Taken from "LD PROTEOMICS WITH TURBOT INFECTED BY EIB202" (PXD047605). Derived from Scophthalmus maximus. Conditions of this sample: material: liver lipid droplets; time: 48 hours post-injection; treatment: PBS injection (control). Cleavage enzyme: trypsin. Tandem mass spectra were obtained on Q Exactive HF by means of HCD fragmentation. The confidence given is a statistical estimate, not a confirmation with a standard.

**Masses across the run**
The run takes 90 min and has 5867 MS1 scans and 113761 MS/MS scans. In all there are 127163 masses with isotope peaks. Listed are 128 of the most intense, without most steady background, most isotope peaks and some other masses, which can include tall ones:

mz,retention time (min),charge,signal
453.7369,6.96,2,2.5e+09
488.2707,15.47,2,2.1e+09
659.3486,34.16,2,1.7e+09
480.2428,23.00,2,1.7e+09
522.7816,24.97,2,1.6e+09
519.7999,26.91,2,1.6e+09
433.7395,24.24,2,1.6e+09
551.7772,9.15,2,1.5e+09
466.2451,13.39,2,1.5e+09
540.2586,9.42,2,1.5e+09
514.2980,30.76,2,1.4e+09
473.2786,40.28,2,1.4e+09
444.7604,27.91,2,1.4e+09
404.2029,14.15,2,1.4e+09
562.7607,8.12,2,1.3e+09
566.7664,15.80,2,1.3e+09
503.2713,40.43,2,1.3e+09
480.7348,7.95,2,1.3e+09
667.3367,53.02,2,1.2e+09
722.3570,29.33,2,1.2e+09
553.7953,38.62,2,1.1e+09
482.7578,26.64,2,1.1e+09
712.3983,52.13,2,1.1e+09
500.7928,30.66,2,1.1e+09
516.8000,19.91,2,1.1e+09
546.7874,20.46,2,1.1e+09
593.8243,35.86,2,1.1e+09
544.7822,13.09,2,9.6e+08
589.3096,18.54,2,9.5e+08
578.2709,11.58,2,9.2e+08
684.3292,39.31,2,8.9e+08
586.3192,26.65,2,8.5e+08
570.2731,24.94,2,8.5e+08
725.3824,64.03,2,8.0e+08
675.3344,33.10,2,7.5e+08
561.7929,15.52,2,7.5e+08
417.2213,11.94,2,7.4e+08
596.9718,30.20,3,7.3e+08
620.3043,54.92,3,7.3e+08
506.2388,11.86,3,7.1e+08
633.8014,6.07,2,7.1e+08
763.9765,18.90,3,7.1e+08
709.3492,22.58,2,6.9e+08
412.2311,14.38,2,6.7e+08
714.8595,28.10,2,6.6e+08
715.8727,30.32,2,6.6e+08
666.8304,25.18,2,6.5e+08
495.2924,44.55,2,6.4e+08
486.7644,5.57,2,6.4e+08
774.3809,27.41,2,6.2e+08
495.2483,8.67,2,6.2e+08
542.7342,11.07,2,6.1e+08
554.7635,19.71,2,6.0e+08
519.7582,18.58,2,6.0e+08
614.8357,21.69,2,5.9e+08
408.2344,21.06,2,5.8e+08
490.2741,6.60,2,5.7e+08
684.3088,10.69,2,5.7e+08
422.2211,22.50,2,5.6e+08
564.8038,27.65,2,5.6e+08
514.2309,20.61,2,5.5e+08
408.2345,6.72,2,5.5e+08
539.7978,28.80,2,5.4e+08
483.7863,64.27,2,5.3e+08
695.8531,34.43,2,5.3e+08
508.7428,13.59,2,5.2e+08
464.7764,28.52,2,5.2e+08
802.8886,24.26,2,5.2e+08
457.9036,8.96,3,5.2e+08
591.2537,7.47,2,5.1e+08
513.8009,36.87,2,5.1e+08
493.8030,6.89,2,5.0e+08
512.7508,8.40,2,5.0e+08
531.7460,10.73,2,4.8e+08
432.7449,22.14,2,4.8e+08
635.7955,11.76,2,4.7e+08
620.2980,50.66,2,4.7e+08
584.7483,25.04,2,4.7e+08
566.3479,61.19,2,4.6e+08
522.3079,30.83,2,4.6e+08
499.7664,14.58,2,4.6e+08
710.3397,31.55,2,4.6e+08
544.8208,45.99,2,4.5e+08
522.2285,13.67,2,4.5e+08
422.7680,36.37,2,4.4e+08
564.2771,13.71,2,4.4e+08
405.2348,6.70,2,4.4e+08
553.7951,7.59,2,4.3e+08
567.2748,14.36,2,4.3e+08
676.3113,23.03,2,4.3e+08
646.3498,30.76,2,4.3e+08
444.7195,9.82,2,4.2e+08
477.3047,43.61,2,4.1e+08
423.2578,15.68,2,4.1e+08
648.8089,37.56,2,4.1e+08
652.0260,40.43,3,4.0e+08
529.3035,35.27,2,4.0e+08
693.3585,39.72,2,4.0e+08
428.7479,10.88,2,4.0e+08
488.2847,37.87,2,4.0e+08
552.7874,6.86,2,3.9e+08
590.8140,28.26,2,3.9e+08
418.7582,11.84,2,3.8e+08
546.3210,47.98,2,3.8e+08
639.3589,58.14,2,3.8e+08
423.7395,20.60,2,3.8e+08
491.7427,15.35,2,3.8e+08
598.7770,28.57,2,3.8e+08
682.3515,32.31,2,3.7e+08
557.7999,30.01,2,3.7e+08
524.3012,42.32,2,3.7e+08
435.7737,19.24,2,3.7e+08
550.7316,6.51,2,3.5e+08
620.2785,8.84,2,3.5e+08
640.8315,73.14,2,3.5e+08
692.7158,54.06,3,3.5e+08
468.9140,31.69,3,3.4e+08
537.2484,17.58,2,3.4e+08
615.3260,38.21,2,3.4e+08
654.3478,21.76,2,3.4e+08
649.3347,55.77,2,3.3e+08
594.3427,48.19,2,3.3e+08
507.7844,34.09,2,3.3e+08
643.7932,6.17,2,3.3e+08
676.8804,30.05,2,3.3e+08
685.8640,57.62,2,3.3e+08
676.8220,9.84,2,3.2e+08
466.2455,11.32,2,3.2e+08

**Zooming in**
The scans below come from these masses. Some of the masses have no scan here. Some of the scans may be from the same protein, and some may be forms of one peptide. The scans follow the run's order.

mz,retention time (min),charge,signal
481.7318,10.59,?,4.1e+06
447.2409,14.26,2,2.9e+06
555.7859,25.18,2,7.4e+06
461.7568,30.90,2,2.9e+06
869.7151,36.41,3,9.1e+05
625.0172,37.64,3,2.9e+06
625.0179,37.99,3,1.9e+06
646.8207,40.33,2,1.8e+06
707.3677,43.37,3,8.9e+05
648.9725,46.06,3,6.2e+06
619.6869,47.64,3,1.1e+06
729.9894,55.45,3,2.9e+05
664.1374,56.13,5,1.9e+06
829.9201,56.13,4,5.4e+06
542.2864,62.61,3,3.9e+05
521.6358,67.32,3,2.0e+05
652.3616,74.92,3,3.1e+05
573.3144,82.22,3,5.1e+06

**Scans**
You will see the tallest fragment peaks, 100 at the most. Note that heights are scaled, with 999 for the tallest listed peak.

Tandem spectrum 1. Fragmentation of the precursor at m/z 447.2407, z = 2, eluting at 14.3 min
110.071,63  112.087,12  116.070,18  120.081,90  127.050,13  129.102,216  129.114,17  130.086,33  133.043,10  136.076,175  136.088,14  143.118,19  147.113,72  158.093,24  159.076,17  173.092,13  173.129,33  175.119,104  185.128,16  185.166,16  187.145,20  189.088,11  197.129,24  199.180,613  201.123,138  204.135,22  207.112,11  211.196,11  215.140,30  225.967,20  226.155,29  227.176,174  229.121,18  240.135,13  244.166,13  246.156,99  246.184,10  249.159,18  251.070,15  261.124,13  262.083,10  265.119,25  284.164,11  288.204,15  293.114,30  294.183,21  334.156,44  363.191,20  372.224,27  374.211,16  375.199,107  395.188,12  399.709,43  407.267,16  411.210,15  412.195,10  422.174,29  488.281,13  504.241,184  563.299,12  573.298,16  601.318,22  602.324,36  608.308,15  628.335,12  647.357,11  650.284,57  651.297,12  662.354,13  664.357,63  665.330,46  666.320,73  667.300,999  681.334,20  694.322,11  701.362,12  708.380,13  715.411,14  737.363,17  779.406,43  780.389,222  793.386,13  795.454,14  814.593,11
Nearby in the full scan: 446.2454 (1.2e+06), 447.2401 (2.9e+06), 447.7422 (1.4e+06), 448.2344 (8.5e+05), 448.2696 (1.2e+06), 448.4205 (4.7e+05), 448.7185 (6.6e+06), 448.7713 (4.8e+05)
Rank 1: LLYEEAR
Confidence: fairly confident, 95%
Ion assignments: 112.087 -> immonium R-NH3, 129.114 -> immonium R, 136.076 -> immonium Y, 158.093 -> y1-NH3, 175.119 -> y1, 199.180 -> a2, 227.176 -> b2, 246.156 -> y2, 265.119 -> internal YE-CO, 293.114 -> internal YE, 334.156 -> y5²⁺, 375.199 -> y3, 504.241 -> y4, 650.284 -> y5-NH3, 667.300 -> y5, 780.389 -> y6

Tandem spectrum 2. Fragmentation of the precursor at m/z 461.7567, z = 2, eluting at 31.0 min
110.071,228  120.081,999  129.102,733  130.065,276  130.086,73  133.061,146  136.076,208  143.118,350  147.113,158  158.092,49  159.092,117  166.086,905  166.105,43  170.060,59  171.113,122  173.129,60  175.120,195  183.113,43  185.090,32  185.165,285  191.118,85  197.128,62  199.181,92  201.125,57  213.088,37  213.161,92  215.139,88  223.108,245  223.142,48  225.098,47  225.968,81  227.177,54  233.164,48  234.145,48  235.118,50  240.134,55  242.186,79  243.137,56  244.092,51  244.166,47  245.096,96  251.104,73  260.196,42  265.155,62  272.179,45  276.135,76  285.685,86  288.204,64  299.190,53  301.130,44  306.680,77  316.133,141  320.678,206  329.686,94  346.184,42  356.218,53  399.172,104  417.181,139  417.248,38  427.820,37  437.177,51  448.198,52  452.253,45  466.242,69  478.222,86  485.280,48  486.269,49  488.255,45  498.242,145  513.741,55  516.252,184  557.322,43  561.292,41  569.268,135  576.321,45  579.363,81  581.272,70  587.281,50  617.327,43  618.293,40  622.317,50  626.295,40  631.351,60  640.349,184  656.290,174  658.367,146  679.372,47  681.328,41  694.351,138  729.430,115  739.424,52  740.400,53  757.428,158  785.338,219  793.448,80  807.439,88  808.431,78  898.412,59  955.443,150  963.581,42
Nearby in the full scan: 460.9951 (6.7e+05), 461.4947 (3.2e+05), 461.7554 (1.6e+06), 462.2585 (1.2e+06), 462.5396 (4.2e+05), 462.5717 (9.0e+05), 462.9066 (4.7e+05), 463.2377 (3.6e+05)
Rank 1: KIPM[Oxidation]ATVF
Confidence: fairly confident, 95%
Ion assignments: 120.081 -> immonium F, 166.086 -> y1, 242.186 -> b2, 265.155 -> y2, 316.133 -> internal PM[Oxidation]A, 320.678 -> b6-H2O²⁺, 329.686 -> b6²⁺, 417.181 -> internal PM[Oxidation]AT, 516.252 -> internal PM[Oxidation]ATV, 617.327 -> y6-CH4SO, 640.349 -> b6-H2O, 658.367 -> b6, 681.328 -> y6, 729.430 -> a7, 739.424 -> b7-H2O, 740.400 -> b7-NH3, 757.428 -> b7

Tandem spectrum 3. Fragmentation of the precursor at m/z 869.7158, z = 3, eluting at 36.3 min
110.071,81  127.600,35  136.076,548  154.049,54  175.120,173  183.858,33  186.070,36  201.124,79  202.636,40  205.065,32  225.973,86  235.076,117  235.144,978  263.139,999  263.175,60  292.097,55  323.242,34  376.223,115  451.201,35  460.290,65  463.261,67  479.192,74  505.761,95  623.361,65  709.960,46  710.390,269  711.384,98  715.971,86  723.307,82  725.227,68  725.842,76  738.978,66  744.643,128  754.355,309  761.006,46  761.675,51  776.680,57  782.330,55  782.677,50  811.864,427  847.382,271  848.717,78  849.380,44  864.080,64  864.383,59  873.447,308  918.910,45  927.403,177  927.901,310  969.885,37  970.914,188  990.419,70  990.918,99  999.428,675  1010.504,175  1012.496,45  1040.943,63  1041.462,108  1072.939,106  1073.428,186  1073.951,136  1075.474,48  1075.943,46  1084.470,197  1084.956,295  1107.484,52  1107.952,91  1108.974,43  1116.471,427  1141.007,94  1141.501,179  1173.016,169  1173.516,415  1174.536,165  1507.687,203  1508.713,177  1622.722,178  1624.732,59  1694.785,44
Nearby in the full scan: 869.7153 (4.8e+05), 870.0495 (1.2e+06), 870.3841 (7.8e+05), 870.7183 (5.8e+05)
Rank 1: YVISM[Oxidation]GSC[Carbamidomethyl]AN[Deamidated]GGGYYHYSYSVVR
Confidence: confident, 98%
Ion assignments: 110.071 -> immonium H, 136.076 -> immonium Y, 175.120 -> y1, 201.124 -> internal IS, 205.065 -> internal M[Oxidation]G, 235.076 -> internal SM[Oxidation], 235.144 -> a2, 263.139 -> b2, 292.097 -> internal SM[Oxidation]G, 376.223 -> b3, 460.290 -> y4, 463.261 -> b4, 505.761 -> y8²⁺, 623.361 -> y5, 710.390 -> y6, 725.842 -> y12²⁺, 744.643 -> y20³⁺, 754.355 -> b7, 811.864 -> y14²⁺, 847.382 -> y15²⁺, 873.447 -> y7, 927.403 -> y16²⁺, 927.901 -> y16²⁺ isotope, 970.914 -> y17²⁺, 990.419 -> y18-H2O²⁺, 990.918 -> y18-NH3²⁺, 999.428 -> y18²⁺, 1010.504 -> y8, 1040.943 -> y19-CH4SO²⁺, 1072.939 -> y19²⁺, 1084.470 -> y20-CH4SO²⁺, 1107.952 -> y20-NH3²⁺, 1116.471 -> y20²⁺, 1141.007 -> y21-CH4SO²⁺, 1141.501 -> y21-CH4SO²⁺ isotope, 1173.016 -> y21²⁺, 1173.516 -> y21²⁺ isotope, 1507.687 -> y13, 1622.722 -> y14

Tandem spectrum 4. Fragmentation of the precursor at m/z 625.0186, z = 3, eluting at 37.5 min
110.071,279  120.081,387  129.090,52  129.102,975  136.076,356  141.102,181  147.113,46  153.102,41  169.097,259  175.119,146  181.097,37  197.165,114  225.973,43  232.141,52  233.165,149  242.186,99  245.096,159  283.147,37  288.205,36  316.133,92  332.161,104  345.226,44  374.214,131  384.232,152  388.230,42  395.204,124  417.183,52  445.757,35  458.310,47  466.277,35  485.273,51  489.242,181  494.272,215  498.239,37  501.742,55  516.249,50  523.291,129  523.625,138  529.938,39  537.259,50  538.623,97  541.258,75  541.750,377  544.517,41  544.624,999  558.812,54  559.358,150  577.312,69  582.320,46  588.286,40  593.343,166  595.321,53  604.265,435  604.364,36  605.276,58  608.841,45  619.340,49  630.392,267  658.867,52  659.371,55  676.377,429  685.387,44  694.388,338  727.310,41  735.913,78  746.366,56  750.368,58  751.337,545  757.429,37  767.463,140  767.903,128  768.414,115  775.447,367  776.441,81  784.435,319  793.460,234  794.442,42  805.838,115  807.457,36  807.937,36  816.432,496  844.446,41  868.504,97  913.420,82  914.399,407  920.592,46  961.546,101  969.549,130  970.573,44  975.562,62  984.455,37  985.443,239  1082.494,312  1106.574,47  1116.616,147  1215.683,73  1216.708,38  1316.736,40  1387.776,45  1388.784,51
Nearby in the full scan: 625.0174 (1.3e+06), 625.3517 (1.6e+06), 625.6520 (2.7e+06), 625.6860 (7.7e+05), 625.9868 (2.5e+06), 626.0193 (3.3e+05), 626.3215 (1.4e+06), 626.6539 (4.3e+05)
Against scan 2, this peptide measures about 950.54 Da heavier. Shared peaks include that scan's b2 and b7. Shifted by that mass: scan 2's y1 to 1116.616 (y10 here), y2 to 1215.683 (y11 here).
Rank 1: KIPM[Oxidation]ATVFTTHATLLGR
Confidence: confident, 99%
Ion assignments: 110.071 -> immonium H, 120.081 -> immonium F, 175.119 -> y1, 232.141 -> y2, 242.186 -> b2, 316.133 -> internal PM[Oxidation]A, 345.226 -> y3, 384.232 -> y7²⁺, 417.183 -> internal PM[Oxidation]AT, 458.310 -> y4, 485.273 -> y9²⁺, 494.272 -> b9-H2O²⁺, 516.249 -> internal PM[Oxidation]ATV, 544.624 -> y15³⁺, 558.812 -> y10²⁺, 559.358 -> y5, 582.320 -> y16³⁺, 619.340 -> precursor-NH3³⁺, 630.392 -> y6, 658.867 -> y12²⁺, 659.371 -> y12²⁺ isotope, 685.387 -> y13-H2O²⁺, 694.388 -> y13²⁺, 757.429 -> b7, 767.463 -> y7, 767.903 -> y14²⁺, 784.435 -> y15-CH4SO²⁺, 816.432 -> y15²⁺, 868.504 -> y8, 969.549 -> y9, 1116.616 -> y10, 1215.683 -> y11, 1316.736 -> y12, 1387.776 -> y13, 1388.784 -> y13 isotope
Likely interfering peptide: VSHAVVTVPAYFNDAQR/3 at m/z 625.32, with 374.214 -> y3, 395.204 -> b4, 489.242 -> y4, 593.343 -> b6, 793.460 -> b8, 913.420 -> y7, 961.546 -> b10, 984.455 -> y8

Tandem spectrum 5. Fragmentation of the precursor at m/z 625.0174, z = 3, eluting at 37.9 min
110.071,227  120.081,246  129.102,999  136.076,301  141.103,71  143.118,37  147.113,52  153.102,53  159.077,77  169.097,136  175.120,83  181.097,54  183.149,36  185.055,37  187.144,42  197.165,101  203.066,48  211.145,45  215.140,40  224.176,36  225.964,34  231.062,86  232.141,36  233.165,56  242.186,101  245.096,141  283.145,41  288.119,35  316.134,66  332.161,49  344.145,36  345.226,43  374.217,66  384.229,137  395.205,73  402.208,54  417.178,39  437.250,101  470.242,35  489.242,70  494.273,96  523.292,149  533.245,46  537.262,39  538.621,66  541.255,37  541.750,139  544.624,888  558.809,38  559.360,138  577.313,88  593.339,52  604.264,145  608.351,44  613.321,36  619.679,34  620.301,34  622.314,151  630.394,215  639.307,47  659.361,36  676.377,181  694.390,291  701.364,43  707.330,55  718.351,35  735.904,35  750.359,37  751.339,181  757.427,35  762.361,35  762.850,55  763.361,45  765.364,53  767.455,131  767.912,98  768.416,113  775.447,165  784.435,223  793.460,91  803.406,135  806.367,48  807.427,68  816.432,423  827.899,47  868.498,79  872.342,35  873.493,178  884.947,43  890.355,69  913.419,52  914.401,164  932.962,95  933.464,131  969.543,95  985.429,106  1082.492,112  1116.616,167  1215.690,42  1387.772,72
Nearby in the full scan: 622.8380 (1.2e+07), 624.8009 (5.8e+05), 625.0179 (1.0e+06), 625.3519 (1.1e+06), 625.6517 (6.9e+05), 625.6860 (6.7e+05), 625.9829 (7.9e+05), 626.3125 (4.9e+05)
The same precursor as scan 4 and at about the same time. Recurring here: that scan's y10, y10²⁺, y11, y13, y13²⁺, y14²⁺, y15²⁺ and y15³⁺.
Rank 1: KIPM[Oxidation]ATVFTTHATLLGR
Confidence: confident, 99%
Ion assignments: 110.071 -> immonium H, 120.081 -> immonium F, 175.120 -> y1, 224.176 -> b2-H2O, 232.141 -> y2, 242.186 -> b2, 316.134 -> internal PM[Oxidation]A, 345.226 -> y3, 384.229 -> y7²⁺, 417.178 -> internal PM[Oxidation]AT, 494.273 -> b9-H2O²⁺, 544.624 -> y15³⁺, 558.809 -> y10²⁺, 559.360 -> y5, 608.351 -> y11²⁺, 613.321 -> b11-H2O²⁺, 630.394 -> y6, 694.390 -> y13²⁺, 735.904 -> y14-CH4SO²⁺, 757.427 -> b7, 767.455 -> y7, 767.912 -> y14²⁺, 768.416 -> y14²⁺ isotope, 784.435 -> y15-CH4SO²⁺, 807.427 -> y15-H2O²⁺, 816.432 -> y15²⁺, 868.498 -> y8, 969.543 -> y9, 1116.616 -> y10, 1215.690 -> y11, 1387.772 -> y13

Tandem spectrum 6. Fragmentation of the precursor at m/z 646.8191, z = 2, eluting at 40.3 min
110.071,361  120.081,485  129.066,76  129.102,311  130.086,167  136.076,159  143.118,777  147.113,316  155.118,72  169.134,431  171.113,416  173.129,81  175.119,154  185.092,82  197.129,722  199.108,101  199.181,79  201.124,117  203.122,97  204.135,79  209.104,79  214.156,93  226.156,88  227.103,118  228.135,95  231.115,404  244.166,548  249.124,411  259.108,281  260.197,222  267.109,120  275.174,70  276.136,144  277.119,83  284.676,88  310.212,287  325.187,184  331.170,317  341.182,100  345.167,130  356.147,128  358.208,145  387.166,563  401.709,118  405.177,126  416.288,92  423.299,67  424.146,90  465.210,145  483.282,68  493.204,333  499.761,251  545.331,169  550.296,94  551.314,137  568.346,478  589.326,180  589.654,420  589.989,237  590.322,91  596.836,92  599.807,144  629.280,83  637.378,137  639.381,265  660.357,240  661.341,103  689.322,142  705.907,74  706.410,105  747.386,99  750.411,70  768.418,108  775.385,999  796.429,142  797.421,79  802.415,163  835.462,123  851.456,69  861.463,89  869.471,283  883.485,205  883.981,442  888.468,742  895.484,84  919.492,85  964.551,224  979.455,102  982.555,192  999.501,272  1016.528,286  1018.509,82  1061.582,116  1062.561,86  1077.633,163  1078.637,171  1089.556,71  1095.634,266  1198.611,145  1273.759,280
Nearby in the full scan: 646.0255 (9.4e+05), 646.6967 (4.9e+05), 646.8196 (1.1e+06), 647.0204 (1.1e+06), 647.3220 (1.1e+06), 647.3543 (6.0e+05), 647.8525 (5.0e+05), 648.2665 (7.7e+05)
Rank 1: EFQIDDEGVLK
Confidence: confident, 99%
Ion assignments: 120.081 -> immonium F, 129.102 -> y1-H2O, 130.086 -> y1-NH3, 147.113 -> y1, 249.124 -> a2, 259.108 -> b2-H2O, 260.197 -> y2, 277.119 -> b2, 387.166 -> b3-H2O, 405.177 -> b3, 416.288 -> y4, 499.761 -> y9-H2O²⁺, 545.331 -> y5, 660.357 -> y6, 775.385 -> y7, 888.468 -> y8, 999.501 -> y9-NH3, 1016.528 -> y9

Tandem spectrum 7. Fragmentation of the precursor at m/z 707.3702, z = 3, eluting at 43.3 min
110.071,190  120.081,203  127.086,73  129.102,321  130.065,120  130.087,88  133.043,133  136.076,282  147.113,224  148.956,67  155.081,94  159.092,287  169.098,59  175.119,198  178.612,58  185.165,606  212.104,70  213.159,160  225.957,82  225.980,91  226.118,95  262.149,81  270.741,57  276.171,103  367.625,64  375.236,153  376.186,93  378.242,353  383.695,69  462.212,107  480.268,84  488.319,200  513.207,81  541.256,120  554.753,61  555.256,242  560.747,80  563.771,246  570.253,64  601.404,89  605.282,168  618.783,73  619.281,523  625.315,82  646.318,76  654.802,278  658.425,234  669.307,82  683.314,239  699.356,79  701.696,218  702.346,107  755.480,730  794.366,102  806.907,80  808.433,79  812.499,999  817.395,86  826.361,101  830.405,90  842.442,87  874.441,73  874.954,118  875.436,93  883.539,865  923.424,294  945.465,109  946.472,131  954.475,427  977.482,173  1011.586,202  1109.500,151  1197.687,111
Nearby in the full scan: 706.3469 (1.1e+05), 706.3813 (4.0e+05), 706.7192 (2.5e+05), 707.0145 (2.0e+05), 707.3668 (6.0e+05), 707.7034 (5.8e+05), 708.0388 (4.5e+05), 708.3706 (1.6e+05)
Rank 1: VIC[Carbamidomethyl]HFHEWQAGPGLILSR
Confidence: confident, 99%
Ion assignments: 110.071 -> immonium H, 120.081 -> immonium F, 127.086 -> internal GP-CO, 133.043 -> immonium C(cam), 155.081 -> internal GP, 159.092 -> immonium W, 175.119 -> y1, 185.165 -> a2, 212.104 -> internal GPG, 213.159 -> b2, 226.118 -> internal AGP, 262.149 -> y2, 375.236 -> y3, 378.242 -> y7²⁺, 462.212 -> b7²⁺, 488.319 -> y4, 555.256 -> b8²⁺, 601.404 -> y5, 619.281 -> b9²⁺, 654.802 -> b10²⁺, 658.425 -> y6, 683.314 -> b11²⁺, 701.696 -> precursor-NH3³⁺, 755.480 -> y7, 794.366 -> b6, 812.499 -> y8, 874.441 -> y15²⁺, 883.539 -> y9, 923.424 -> b7, 945.465 -> y16-H2O²⁺, 954.475 -> y16²⁺, 1011.586 -> y10, 1109.500 -> b8, 1197.687 -> y11

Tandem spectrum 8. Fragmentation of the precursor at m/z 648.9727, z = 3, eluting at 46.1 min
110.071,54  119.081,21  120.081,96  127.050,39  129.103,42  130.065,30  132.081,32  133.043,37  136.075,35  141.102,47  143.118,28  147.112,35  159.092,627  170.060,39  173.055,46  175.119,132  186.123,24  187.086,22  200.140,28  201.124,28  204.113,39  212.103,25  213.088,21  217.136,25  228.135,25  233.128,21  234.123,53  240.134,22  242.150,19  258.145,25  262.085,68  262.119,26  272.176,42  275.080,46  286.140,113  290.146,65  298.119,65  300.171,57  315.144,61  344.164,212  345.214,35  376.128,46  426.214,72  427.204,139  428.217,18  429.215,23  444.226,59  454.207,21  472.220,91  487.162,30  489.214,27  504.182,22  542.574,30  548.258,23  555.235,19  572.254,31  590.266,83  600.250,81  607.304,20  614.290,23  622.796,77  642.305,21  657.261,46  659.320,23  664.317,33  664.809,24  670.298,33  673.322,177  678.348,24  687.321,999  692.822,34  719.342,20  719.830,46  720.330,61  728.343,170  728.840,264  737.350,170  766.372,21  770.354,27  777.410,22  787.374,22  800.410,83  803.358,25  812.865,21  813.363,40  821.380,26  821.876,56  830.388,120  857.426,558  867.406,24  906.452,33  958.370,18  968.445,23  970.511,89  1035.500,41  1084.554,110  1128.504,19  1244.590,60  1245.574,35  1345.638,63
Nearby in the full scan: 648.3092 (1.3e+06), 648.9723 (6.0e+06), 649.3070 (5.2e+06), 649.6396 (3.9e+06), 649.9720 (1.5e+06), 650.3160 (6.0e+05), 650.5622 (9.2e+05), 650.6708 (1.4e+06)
Rank 1: GDLWQTC[Carbamidomethyl]NIGLPYHDR
Confidence: confident, 99%
Ion assignments: 110.071 -> immonium H, 133.043 -> immonium C(cam), 136.075 -> immonium Y, 159.092 -> immonium W, 173.055 -> b2, 175.119 -> y1, 200.140 -> internal NI-CO, 228.135 -> internal NI, 258.145 -> a3, 262.085 -> internal TC[Carbamidomethyl], 272.176 -> internal LW-CO, 275.080 -> internal C[Carbamidomethyl]N, 286.140 -> b3, 290.146 -> y2, 300.171 -> internal LW, 315.144 -> internal WQ, 344.164 -> y5²⁺, 376.128 -> internal TC[Carbamidomethyl]N, 427.204 -> y3, 429.215 -> y7²⁺, 444.226 -> a4, 454.207 -> b4-H2O, 472.220 -> b4, 489.214 -> internal TC[Carbamidomethyl]NI, 572.254 -> y4-H2O, 590.266 -> y4, 622.796 -> y10²⁺, 664.317 -> y11-H2O²⁺, 664.809 -> y11-NH3²⁺, 670.298 -> y5-NH3, 673.322 -> y11²⁺, 687.321 -> y5, 728.343 -> y12-H2O²⁺, 728.840 -> y12-NH3²⁺, 737.350 -> y12²⁺, 800.410 -> y6, 821.380 -> y13-H2O²⁺, 821.876 -> y13-NH3²⁺, 830.388 -> y13²⁺, 857.426 -> y7, 958.370 -> b8-NH3, 970.511 -> y8, 1084.554 -> y9, 1244.590 -> y10, 1345.638 -> y11

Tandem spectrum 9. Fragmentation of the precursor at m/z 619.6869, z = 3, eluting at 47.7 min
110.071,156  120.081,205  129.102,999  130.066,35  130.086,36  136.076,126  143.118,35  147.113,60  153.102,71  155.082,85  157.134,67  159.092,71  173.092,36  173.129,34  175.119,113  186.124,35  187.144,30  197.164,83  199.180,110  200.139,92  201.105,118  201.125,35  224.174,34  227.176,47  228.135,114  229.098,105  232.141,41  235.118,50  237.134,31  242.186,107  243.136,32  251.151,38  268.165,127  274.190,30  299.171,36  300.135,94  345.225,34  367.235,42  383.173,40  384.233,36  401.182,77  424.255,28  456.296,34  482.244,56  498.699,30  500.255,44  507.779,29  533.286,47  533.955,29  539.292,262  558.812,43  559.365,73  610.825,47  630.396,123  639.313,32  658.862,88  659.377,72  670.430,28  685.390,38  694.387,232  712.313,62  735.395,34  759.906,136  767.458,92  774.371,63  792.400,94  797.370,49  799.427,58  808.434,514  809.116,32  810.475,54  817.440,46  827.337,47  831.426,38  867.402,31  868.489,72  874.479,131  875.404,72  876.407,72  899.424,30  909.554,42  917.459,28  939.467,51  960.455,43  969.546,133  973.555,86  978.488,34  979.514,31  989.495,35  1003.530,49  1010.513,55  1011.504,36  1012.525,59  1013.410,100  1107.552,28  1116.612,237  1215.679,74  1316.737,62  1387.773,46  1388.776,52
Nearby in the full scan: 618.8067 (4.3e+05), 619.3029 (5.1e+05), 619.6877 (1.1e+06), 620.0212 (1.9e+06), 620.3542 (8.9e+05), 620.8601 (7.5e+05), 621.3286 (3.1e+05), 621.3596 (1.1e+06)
Compared with scan 5, the neutral mass is about 15.99 Da lighter. Recurring here: that scan's y7²⁺, y8, y9, y10, y10²⁺, y11, y13 and y13²⁺. Moved by the same mass, divided by the ion's charge: that scan's y14²⁺ to 759.906, y15²⁺ to 808.434, y15³⁺ to 539.292.
Rank 1: KIPMATVFTTHATLLGR
Confidence: confident, 99%
Ion assignments: 110.071 -> immonium H, 120.081 -> immonium F, 175.119 -> y1, 224.174 -> b2-H2O, 232.141 -> y2, 242.186 -> b2, 345.225 -> y3, 384.233 -> y7²⁺, 401.182 -> internal PMAT, 500.255 -> internal PMATV, 539.292 -> y15³⁺, 558.812 -> y10²⁺, 559.365 -> y5, 630.396 -> y6, 658.862 -> y12²⁺, 685.390 -> y13-H2O²⁺, 694.387 -> y13²⁺, 759.906 -> y14²⁺, 767.458 -> y7, 799.427 -> y15-H2O²⁺, 808.434 -> y15²⁺, 868.489 -> y8, 969.546 -> y9, 1116.612 -> y10, 1215.679 -> y11, 1316.737 -> y12, 1387.773 -> y13, 1388.776 -> y13 isotope

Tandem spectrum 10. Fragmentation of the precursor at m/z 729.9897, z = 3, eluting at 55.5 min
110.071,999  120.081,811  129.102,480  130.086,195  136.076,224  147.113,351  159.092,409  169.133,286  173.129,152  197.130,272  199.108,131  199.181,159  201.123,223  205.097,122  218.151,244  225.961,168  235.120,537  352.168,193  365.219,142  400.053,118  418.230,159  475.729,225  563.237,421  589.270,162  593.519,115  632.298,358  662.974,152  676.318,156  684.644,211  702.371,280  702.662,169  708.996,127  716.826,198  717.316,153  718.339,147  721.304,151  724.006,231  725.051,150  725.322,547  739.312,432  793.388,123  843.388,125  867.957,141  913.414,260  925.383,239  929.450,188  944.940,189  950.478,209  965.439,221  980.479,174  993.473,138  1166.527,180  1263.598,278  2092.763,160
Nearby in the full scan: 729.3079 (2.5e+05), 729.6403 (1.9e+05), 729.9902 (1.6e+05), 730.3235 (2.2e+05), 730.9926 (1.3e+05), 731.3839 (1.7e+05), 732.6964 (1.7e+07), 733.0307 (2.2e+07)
Rank 1: HPEM[Oxidation]IDWPTDHDWFFAK
Confidence: confident, 99%
Ion assignments: 110.071 -> immonium H, 120.081 -> immonium F, 129.102 -> y1-H2O, 130.086 -> y1-NH3, 147.113 -> y1, 159.092 -> immonium W, 199.108 -> internal PT, 201.123 -> y2-NH3, 218.151 -> y2, 235.120 -> b2, 365.219 -> y3, 475.729 -> y7²⁺, 632.298 -> y10²⁺, 716.826 -> y11-NH3²⁺, 721.304 -> b6-H2O, 725.322 -> y11²⁺, 739.312 -> b6, 925.383 -> b7, 1166.527 -> y9, 1263.598 -> y10

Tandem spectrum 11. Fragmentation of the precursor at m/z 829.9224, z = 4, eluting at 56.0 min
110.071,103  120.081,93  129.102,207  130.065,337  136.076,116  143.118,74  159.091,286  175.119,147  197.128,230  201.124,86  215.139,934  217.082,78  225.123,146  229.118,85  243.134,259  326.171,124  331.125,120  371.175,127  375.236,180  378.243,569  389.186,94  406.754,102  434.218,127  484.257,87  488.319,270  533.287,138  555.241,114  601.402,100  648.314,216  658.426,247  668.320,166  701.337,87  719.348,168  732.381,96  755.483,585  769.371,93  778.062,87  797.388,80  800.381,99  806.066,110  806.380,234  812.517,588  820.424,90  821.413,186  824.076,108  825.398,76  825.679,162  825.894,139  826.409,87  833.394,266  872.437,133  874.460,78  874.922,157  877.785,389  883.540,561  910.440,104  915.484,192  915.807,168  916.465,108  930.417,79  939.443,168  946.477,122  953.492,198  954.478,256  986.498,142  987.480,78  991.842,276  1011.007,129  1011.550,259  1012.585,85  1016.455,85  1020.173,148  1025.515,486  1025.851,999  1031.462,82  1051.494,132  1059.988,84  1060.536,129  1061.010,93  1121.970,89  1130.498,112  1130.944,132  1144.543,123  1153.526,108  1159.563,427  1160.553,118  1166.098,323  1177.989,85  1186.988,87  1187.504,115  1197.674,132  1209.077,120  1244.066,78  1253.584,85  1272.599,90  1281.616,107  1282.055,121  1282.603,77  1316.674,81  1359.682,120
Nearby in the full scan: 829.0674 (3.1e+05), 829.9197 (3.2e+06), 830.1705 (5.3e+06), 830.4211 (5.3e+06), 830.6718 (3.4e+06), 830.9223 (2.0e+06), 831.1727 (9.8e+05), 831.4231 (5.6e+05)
Against scan 7, this peptide measures about 1196.57 Da heavier. The peaks in common include that scan's y5, y6, y7, y7²⁺, y9, y11, y15²⁺ and y16²⁺. Moved by the same mass, divided by the ion's charge: that scan's b8²⁺ to 1153.526 (b19²⁺ here), b11²⁺ to 1281.616 (b22²⁺ here).
Rank 1: ELTDNLGDKPNVIC[Carbamidomethyl]HFHEWQAGPGLILSR
Confidence: confident, 99%
Ion assignments: 110.071 -> immonium H, 120.081 -> immonium F, 159.091 -> immonium W, 175.119 -> y1, 201.124 -> internal LS, 215.139 -> a2, 217.082 -> internal TD, 225.123 -> b2-H2O, 243.134 -> b2, 326.171 -> b3-H2O, 331.125 -> internal TDN, 375.236 -> y3, 378.243 -> y7²⁺, 406.754 -> y8²⁺, 488.319 -> y4, 555.241 -> b5-H2O, 601.402 -> y5, 658.426 -> y6, 668.320 -> b6-H2O, 732.381 -> y13²⁺, 755.483 -> y7, 769.371 -> b19³⁺, 820.424 -> y21³⁺, 874.460 -> y15²⁺, 877.785 -> y23³⁺, 883.540 -> y9, 915.484 -> y24³⁺, 953.492 -> y25³⁺, 954.478 -> y16²⁺, 986.498 -> b9, 987.480 -> b17-NH3²⁺, 991.842 -> y26³⁺, 1011.007 -> y17²⁺, 1025.515 -> y27³⁺, 1025.851 -> y27³⁺ isotope, 1051.494 -> b18-H2O²⁺, 1060.536 -> y18²⁺, 1144.543 -> b19-H2O²⁺, 1153.526 -> b19²⁺, 1166.098 -> y20²⁺, 1197.674 -> y11, 1209.077 -> b20-NH3²⁺, 1244.066 -> b21-H2O²⁺, 1272.599 -> b22-H2O²⁺, 1281.616 -> b22²⁺

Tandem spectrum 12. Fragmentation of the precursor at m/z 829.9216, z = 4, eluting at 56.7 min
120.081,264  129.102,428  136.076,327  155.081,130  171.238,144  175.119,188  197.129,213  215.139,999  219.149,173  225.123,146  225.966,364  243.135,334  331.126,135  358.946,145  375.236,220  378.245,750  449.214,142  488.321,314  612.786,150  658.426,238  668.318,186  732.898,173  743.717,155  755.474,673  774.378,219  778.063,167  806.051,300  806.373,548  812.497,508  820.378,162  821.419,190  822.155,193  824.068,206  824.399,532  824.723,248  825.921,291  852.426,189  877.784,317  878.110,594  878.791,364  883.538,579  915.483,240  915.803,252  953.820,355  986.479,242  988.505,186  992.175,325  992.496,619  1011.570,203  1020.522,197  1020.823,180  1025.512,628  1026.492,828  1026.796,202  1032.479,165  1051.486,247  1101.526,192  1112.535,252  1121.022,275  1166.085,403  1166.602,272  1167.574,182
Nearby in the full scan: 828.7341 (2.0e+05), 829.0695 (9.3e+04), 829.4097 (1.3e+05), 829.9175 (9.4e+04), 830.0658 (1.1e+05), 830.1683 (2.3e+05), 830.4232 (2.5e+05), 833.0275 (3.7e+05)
Same precursor as scan 11. The peaks in common include scan 11's y6, y7, y7²⁺, y9, y20²⁺, y23³⁺, y24³⁺ and y27³⁺.
Rank 1: ELTDNLGDKPNVIC[Carbamidomethyl]HFHEWQAGPGLILSR
Confidence: fairly confident, 90%
Ion assignments: 120.081 -> immonium F, 175.119 -> y1, 215.139 -> a2, 225.123 -> b2-H2O, 243.135 -> b2, 331.126 -> internal TDN, 375.236 -> y3, 378.245 -> y7²⁺, 488.321 -> y4, 658.426 -> y6, 668.318 -> b6-H2O, 755.474 -> y7, 812.497 -> y8, 877.784 -> y23³⁺, 883.538 -> y9, 915.483 -> y24³⁺, 986.479 -> b9, 1025.512 -> y27³⁺, 1051.486 -> b18-H2O²⁺, 1166.085 -> y20²⁺

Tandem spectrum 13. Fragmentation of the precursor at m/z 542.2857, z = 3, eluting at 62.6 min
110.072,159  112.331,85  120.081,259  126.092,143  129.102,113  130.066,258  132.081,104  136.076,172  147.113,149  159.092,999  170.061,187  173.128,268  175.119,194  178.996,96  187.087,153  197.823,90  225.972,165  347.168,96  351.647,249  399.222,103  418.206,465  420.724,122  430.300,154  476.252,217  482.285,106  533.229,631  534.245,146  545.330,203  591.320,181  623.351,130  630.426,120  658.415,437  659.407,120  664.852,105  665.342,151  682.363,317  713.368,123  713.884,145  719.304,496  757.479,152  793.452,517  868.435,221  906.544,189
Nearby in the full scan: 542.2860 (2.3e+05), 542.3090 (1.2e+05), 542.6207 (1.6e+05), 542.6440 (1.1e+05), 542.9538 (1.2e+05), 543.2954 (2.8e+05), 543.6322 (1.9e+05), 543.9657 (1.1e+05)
Rank 1: SALHTLLGLWDAGDR
Confidence: confident, 98%
Ion assignments: 110.072 -> immonium H, 159.092 -> immonium W, 175.119 -> y1, 347.168 -> y3, 351.647 -> y6-NH3²⁺, 418.206 -> y4, 533.229 -> y5, 623.351 -> b6, 719.304 -> y6, 793.452 -> b8, 906.544 -> b9

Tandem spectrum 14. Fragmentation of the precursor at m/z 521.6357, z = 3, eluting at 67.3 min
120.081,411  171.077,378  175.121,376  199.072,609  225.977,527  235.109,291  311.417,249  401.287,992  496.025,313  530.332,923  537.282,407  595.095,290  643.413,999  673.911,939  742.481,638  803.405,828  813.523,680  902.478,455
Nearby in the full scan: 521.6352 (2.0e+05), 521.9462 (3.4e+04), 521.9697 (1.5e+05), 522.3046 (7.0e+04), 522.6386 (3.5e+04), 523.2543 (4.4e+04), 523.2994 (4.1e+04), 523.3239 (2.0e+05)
Rank 1: ESPSVHLAVLELLR
Confidence: confident, 99%
Ion assignments: 175.121 -> y1, 199.072 -> b2-H2O, 401.287 -> y3, 530.332 -> y4, 643.413 -> y5, 673.911 -> y12²⁺, 742.481 -> y6, 803.405 -> b8-H2O, 813.523 -> y7, 902.478 -> b9-H2O

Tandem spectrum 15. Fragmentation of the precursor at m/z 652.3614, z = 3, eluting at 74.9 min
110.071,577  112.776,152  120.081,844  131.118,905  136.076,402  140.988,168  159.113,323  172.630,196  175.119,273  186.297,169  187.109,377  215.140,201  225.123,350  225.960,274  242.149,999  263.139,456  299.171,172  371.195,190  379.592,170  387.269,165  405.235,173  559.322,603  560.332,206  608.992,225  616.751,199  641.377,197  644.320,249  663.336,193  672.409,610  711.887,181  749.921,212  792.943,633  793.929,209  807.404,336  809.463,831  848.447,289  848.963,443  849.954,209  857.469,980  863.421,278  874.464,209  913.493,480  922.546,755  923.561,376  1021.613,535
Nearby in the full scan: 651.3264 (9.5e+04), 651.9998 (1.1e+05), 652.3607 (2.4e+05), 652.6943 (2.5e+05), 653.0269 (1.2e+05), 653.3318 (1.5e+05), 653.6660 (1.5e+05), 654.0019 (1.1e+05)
Rank 1: LQESTDFLVLHLGDLVR
Confidence: confident, 99%
Ion assignments: 110.071 -> immonium H, 120.081 -> immonium F, 175.119 -> y1, 225.123 -> b2-NH3, 242.149 -> b2, 371.195 -> b3, 387.269 -> y3, 405.235 -> y7²⁺, 559.322 -> y5, 641.377 -> y11²⁺, 672.409 -> y6, 792.943 -> y14²⁺, 809.463 -> y7, 848.447 -> y15-H2O²⁺, 848.963 -> y15-NH3²⁺, 857.469 -> y15²⁺, 922.546 -> y8, 1021.613 -> y9

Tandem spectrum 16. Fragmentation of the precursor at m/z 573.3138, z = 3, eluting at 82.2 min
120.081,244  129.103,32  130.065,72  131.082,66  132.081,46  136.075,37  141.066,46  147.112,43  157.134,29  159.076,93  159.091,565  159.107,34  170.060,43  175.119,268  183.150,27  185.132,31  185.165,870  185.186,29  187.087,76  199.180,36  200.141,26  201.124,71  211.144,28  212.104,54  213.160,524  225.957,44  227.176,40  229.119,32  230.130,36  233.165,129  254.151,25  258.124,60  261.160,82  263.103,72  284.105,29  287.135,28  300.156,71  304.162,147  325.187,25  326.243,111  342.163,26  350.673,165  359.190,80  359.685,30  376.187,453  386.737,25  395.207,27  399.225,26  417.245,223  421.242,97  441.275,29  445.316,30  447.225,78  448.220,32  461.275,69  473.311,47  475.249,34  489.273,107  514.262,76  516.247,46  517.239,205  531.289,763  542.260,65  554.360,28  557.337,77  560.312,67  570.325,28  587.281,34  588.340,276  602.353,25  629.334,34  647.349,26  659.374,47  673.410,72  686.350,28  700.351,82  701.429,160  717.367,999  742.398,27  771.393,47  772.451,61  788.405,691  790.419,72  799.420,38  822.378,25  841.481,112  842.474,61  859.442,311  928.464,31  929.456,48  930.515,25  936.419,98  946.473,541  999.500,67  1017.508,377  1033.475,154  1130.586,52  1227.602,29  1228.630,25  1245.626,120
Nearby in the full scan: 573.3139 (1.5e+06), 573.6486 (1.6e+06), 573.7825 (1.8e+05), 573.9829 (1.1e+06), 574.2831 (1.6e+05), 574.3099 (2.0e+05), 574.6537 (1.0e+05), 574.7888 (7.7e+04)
Rank 1: VILFDIASAAWNLER
Confidence: confident, 99%
Ion assignments: 120.081 -> immonium F, 131.082 -> internal AS-CO, 141.066 -> internal AS-H2O, 159.076 -> internal AS, 159.091 -> immonium W, 175.119 -> y1, 185.165 -> a2, 199.180 -> internal IL-CO, 201.124 -> internal DI-CO, 213.160 -> b2, 227.176 -> internal IL, 229.119 -> internal DI, 230.130 -> internal AW-CO, 233.165 -> internal LF-CO, 258.124 -> internal AW, 261.160 -> internal LF, 263.103 -> internal FD, 287.135 -> y2-NH3, 300.156 -> internal DIA, 304.162 -> y2, 326.243 -> b3, 350.673 -> y5-NH3²⁺, 359.190 -> y5²⁺, 376.187 -> internal LFD, 417.245 -> y3, 445.316 -> a4, 447.225 -> internal FDIA, 473.311 -> b4, 489.273 -> internal ILFD, 514.262 -> y4-NH3, 531.289 -> y4, 570.325 -> b5-H2O, 588.340 -> b5, 700.351 -> y5-NH3, 701.429 -> b6, 717.367 -> y5, 772.451 -> b7, 788.405 -> y6, 841.481 -> b8-H2O, 859.442 -> y7, 928.464 -> y8-H2O, 929.456 -> y8-NH3, 946.473 -> y8, 999.500 -> y9-H2O, 1017.508 -> y9, 1130.586 -> y10, 1227.602 -> y11-H2O, 1245.626 -> y11

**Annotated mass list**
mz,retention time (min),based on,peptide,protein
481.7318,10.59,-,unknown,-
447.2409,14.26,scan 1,LLYEEAR,frmd8
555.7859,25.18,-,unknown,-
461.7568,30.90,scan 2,KIPM[Oxidation]ATVF,Glycogen [starch] synthase (A0A2U9B260)
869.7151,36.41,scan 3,YVISM[Oxidation]GSC[Carbamidomethyl]AN[Deamidated]GGGYYHYSYSVVR,"NADH dehydrogenase [ubiquinone] iron-sulfur protein 7, mitochondrial (A0A2U9C4U0)"
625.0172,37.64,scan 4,KIPM[Oxidation]ATVFTTHATLLGR,Glycogen [starch] synthase (A0A2U9B260)
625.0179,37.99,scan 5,KIPM[Oxidation]ATVFTTHATLLGR,Glycogen [starch] synthase (A0A2U9B260)
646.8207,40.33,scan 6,EFQIDDEGVLK,frmd8
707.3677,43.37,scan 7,VIC[Carbamidomethyl]HFHEWQAGPGLILSR,Glycogen [starch] synthase (A0A2U9B260)
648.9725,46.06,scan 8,GDLWQTC[Carbamidomethyl]NIGLPYHDR,Glycogen [starch] synthase (A0A2U9B260)
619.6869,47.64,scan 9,KIPMATVFTTHATLLGR,Glycogen [starch] synthase (A0A2U9B260)
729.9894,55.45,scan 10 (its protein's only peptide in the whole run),HPEM[Oxidation]IDWPTDHDWFFAK,T-cell surface glycoprotein CD3 zeta chain (A0A2U9AUX3) (rests on one peptide)
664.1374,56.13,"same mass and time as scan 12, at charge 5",ELTDNLGDKPNVIC[Carbamidomethyl]HFHEWQAGPGLILSR,Glycogen [starch] synthase (A0A2U9B260)
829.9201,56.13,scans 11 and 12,ELTDNLGDKPNVIC[Carbamidomethyl]HFHEWQAGPGLILSR,Glycogen [starch] synthase (A0A2U9B260)
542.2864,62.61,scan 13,SALHTLLGLWDAGDR,HEAT repeat-containing protein 5A (A0A2U9CIP0)
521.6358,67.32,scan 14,ESPSVHLAVLELLR,HEAT repeat-containing protein 5A (A0A2U9CIP0)
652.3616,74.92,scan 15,LQESTDFLVLHLGDLVR,HEAT repeat-containing protein 5A (A0A2U9CIP0)
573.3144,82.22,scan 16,VILFDIASAAWNLER,Glycogen [starch] synthase (A0A2U9B260)

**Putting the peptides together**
- Scans 1 and 6: 2 peptides of FERM domain-containing protein 8 (frmd8, A0A8D3BCW2). These scans cover residues 169-186 of its 503 residues.
- Scans 2, 4, 5, 7, 8, 9, 11, 12 and 16: 6 peptides of Glycogen [starch] synthase (SMAX5B_007693, A0A2U9B260). These scans cover residues 116-130, 133-148, 166-194 and 197-213 of its 704 residues.
- Scans 13, 14 and 15: 3 peptides of HEAT repeat-containing protein 5A (SMAX5B_004652, A0A2U9CIP0). These scans cover residues 1145-1161, 1506-1519 and 1705-1719 of its 1939 residues.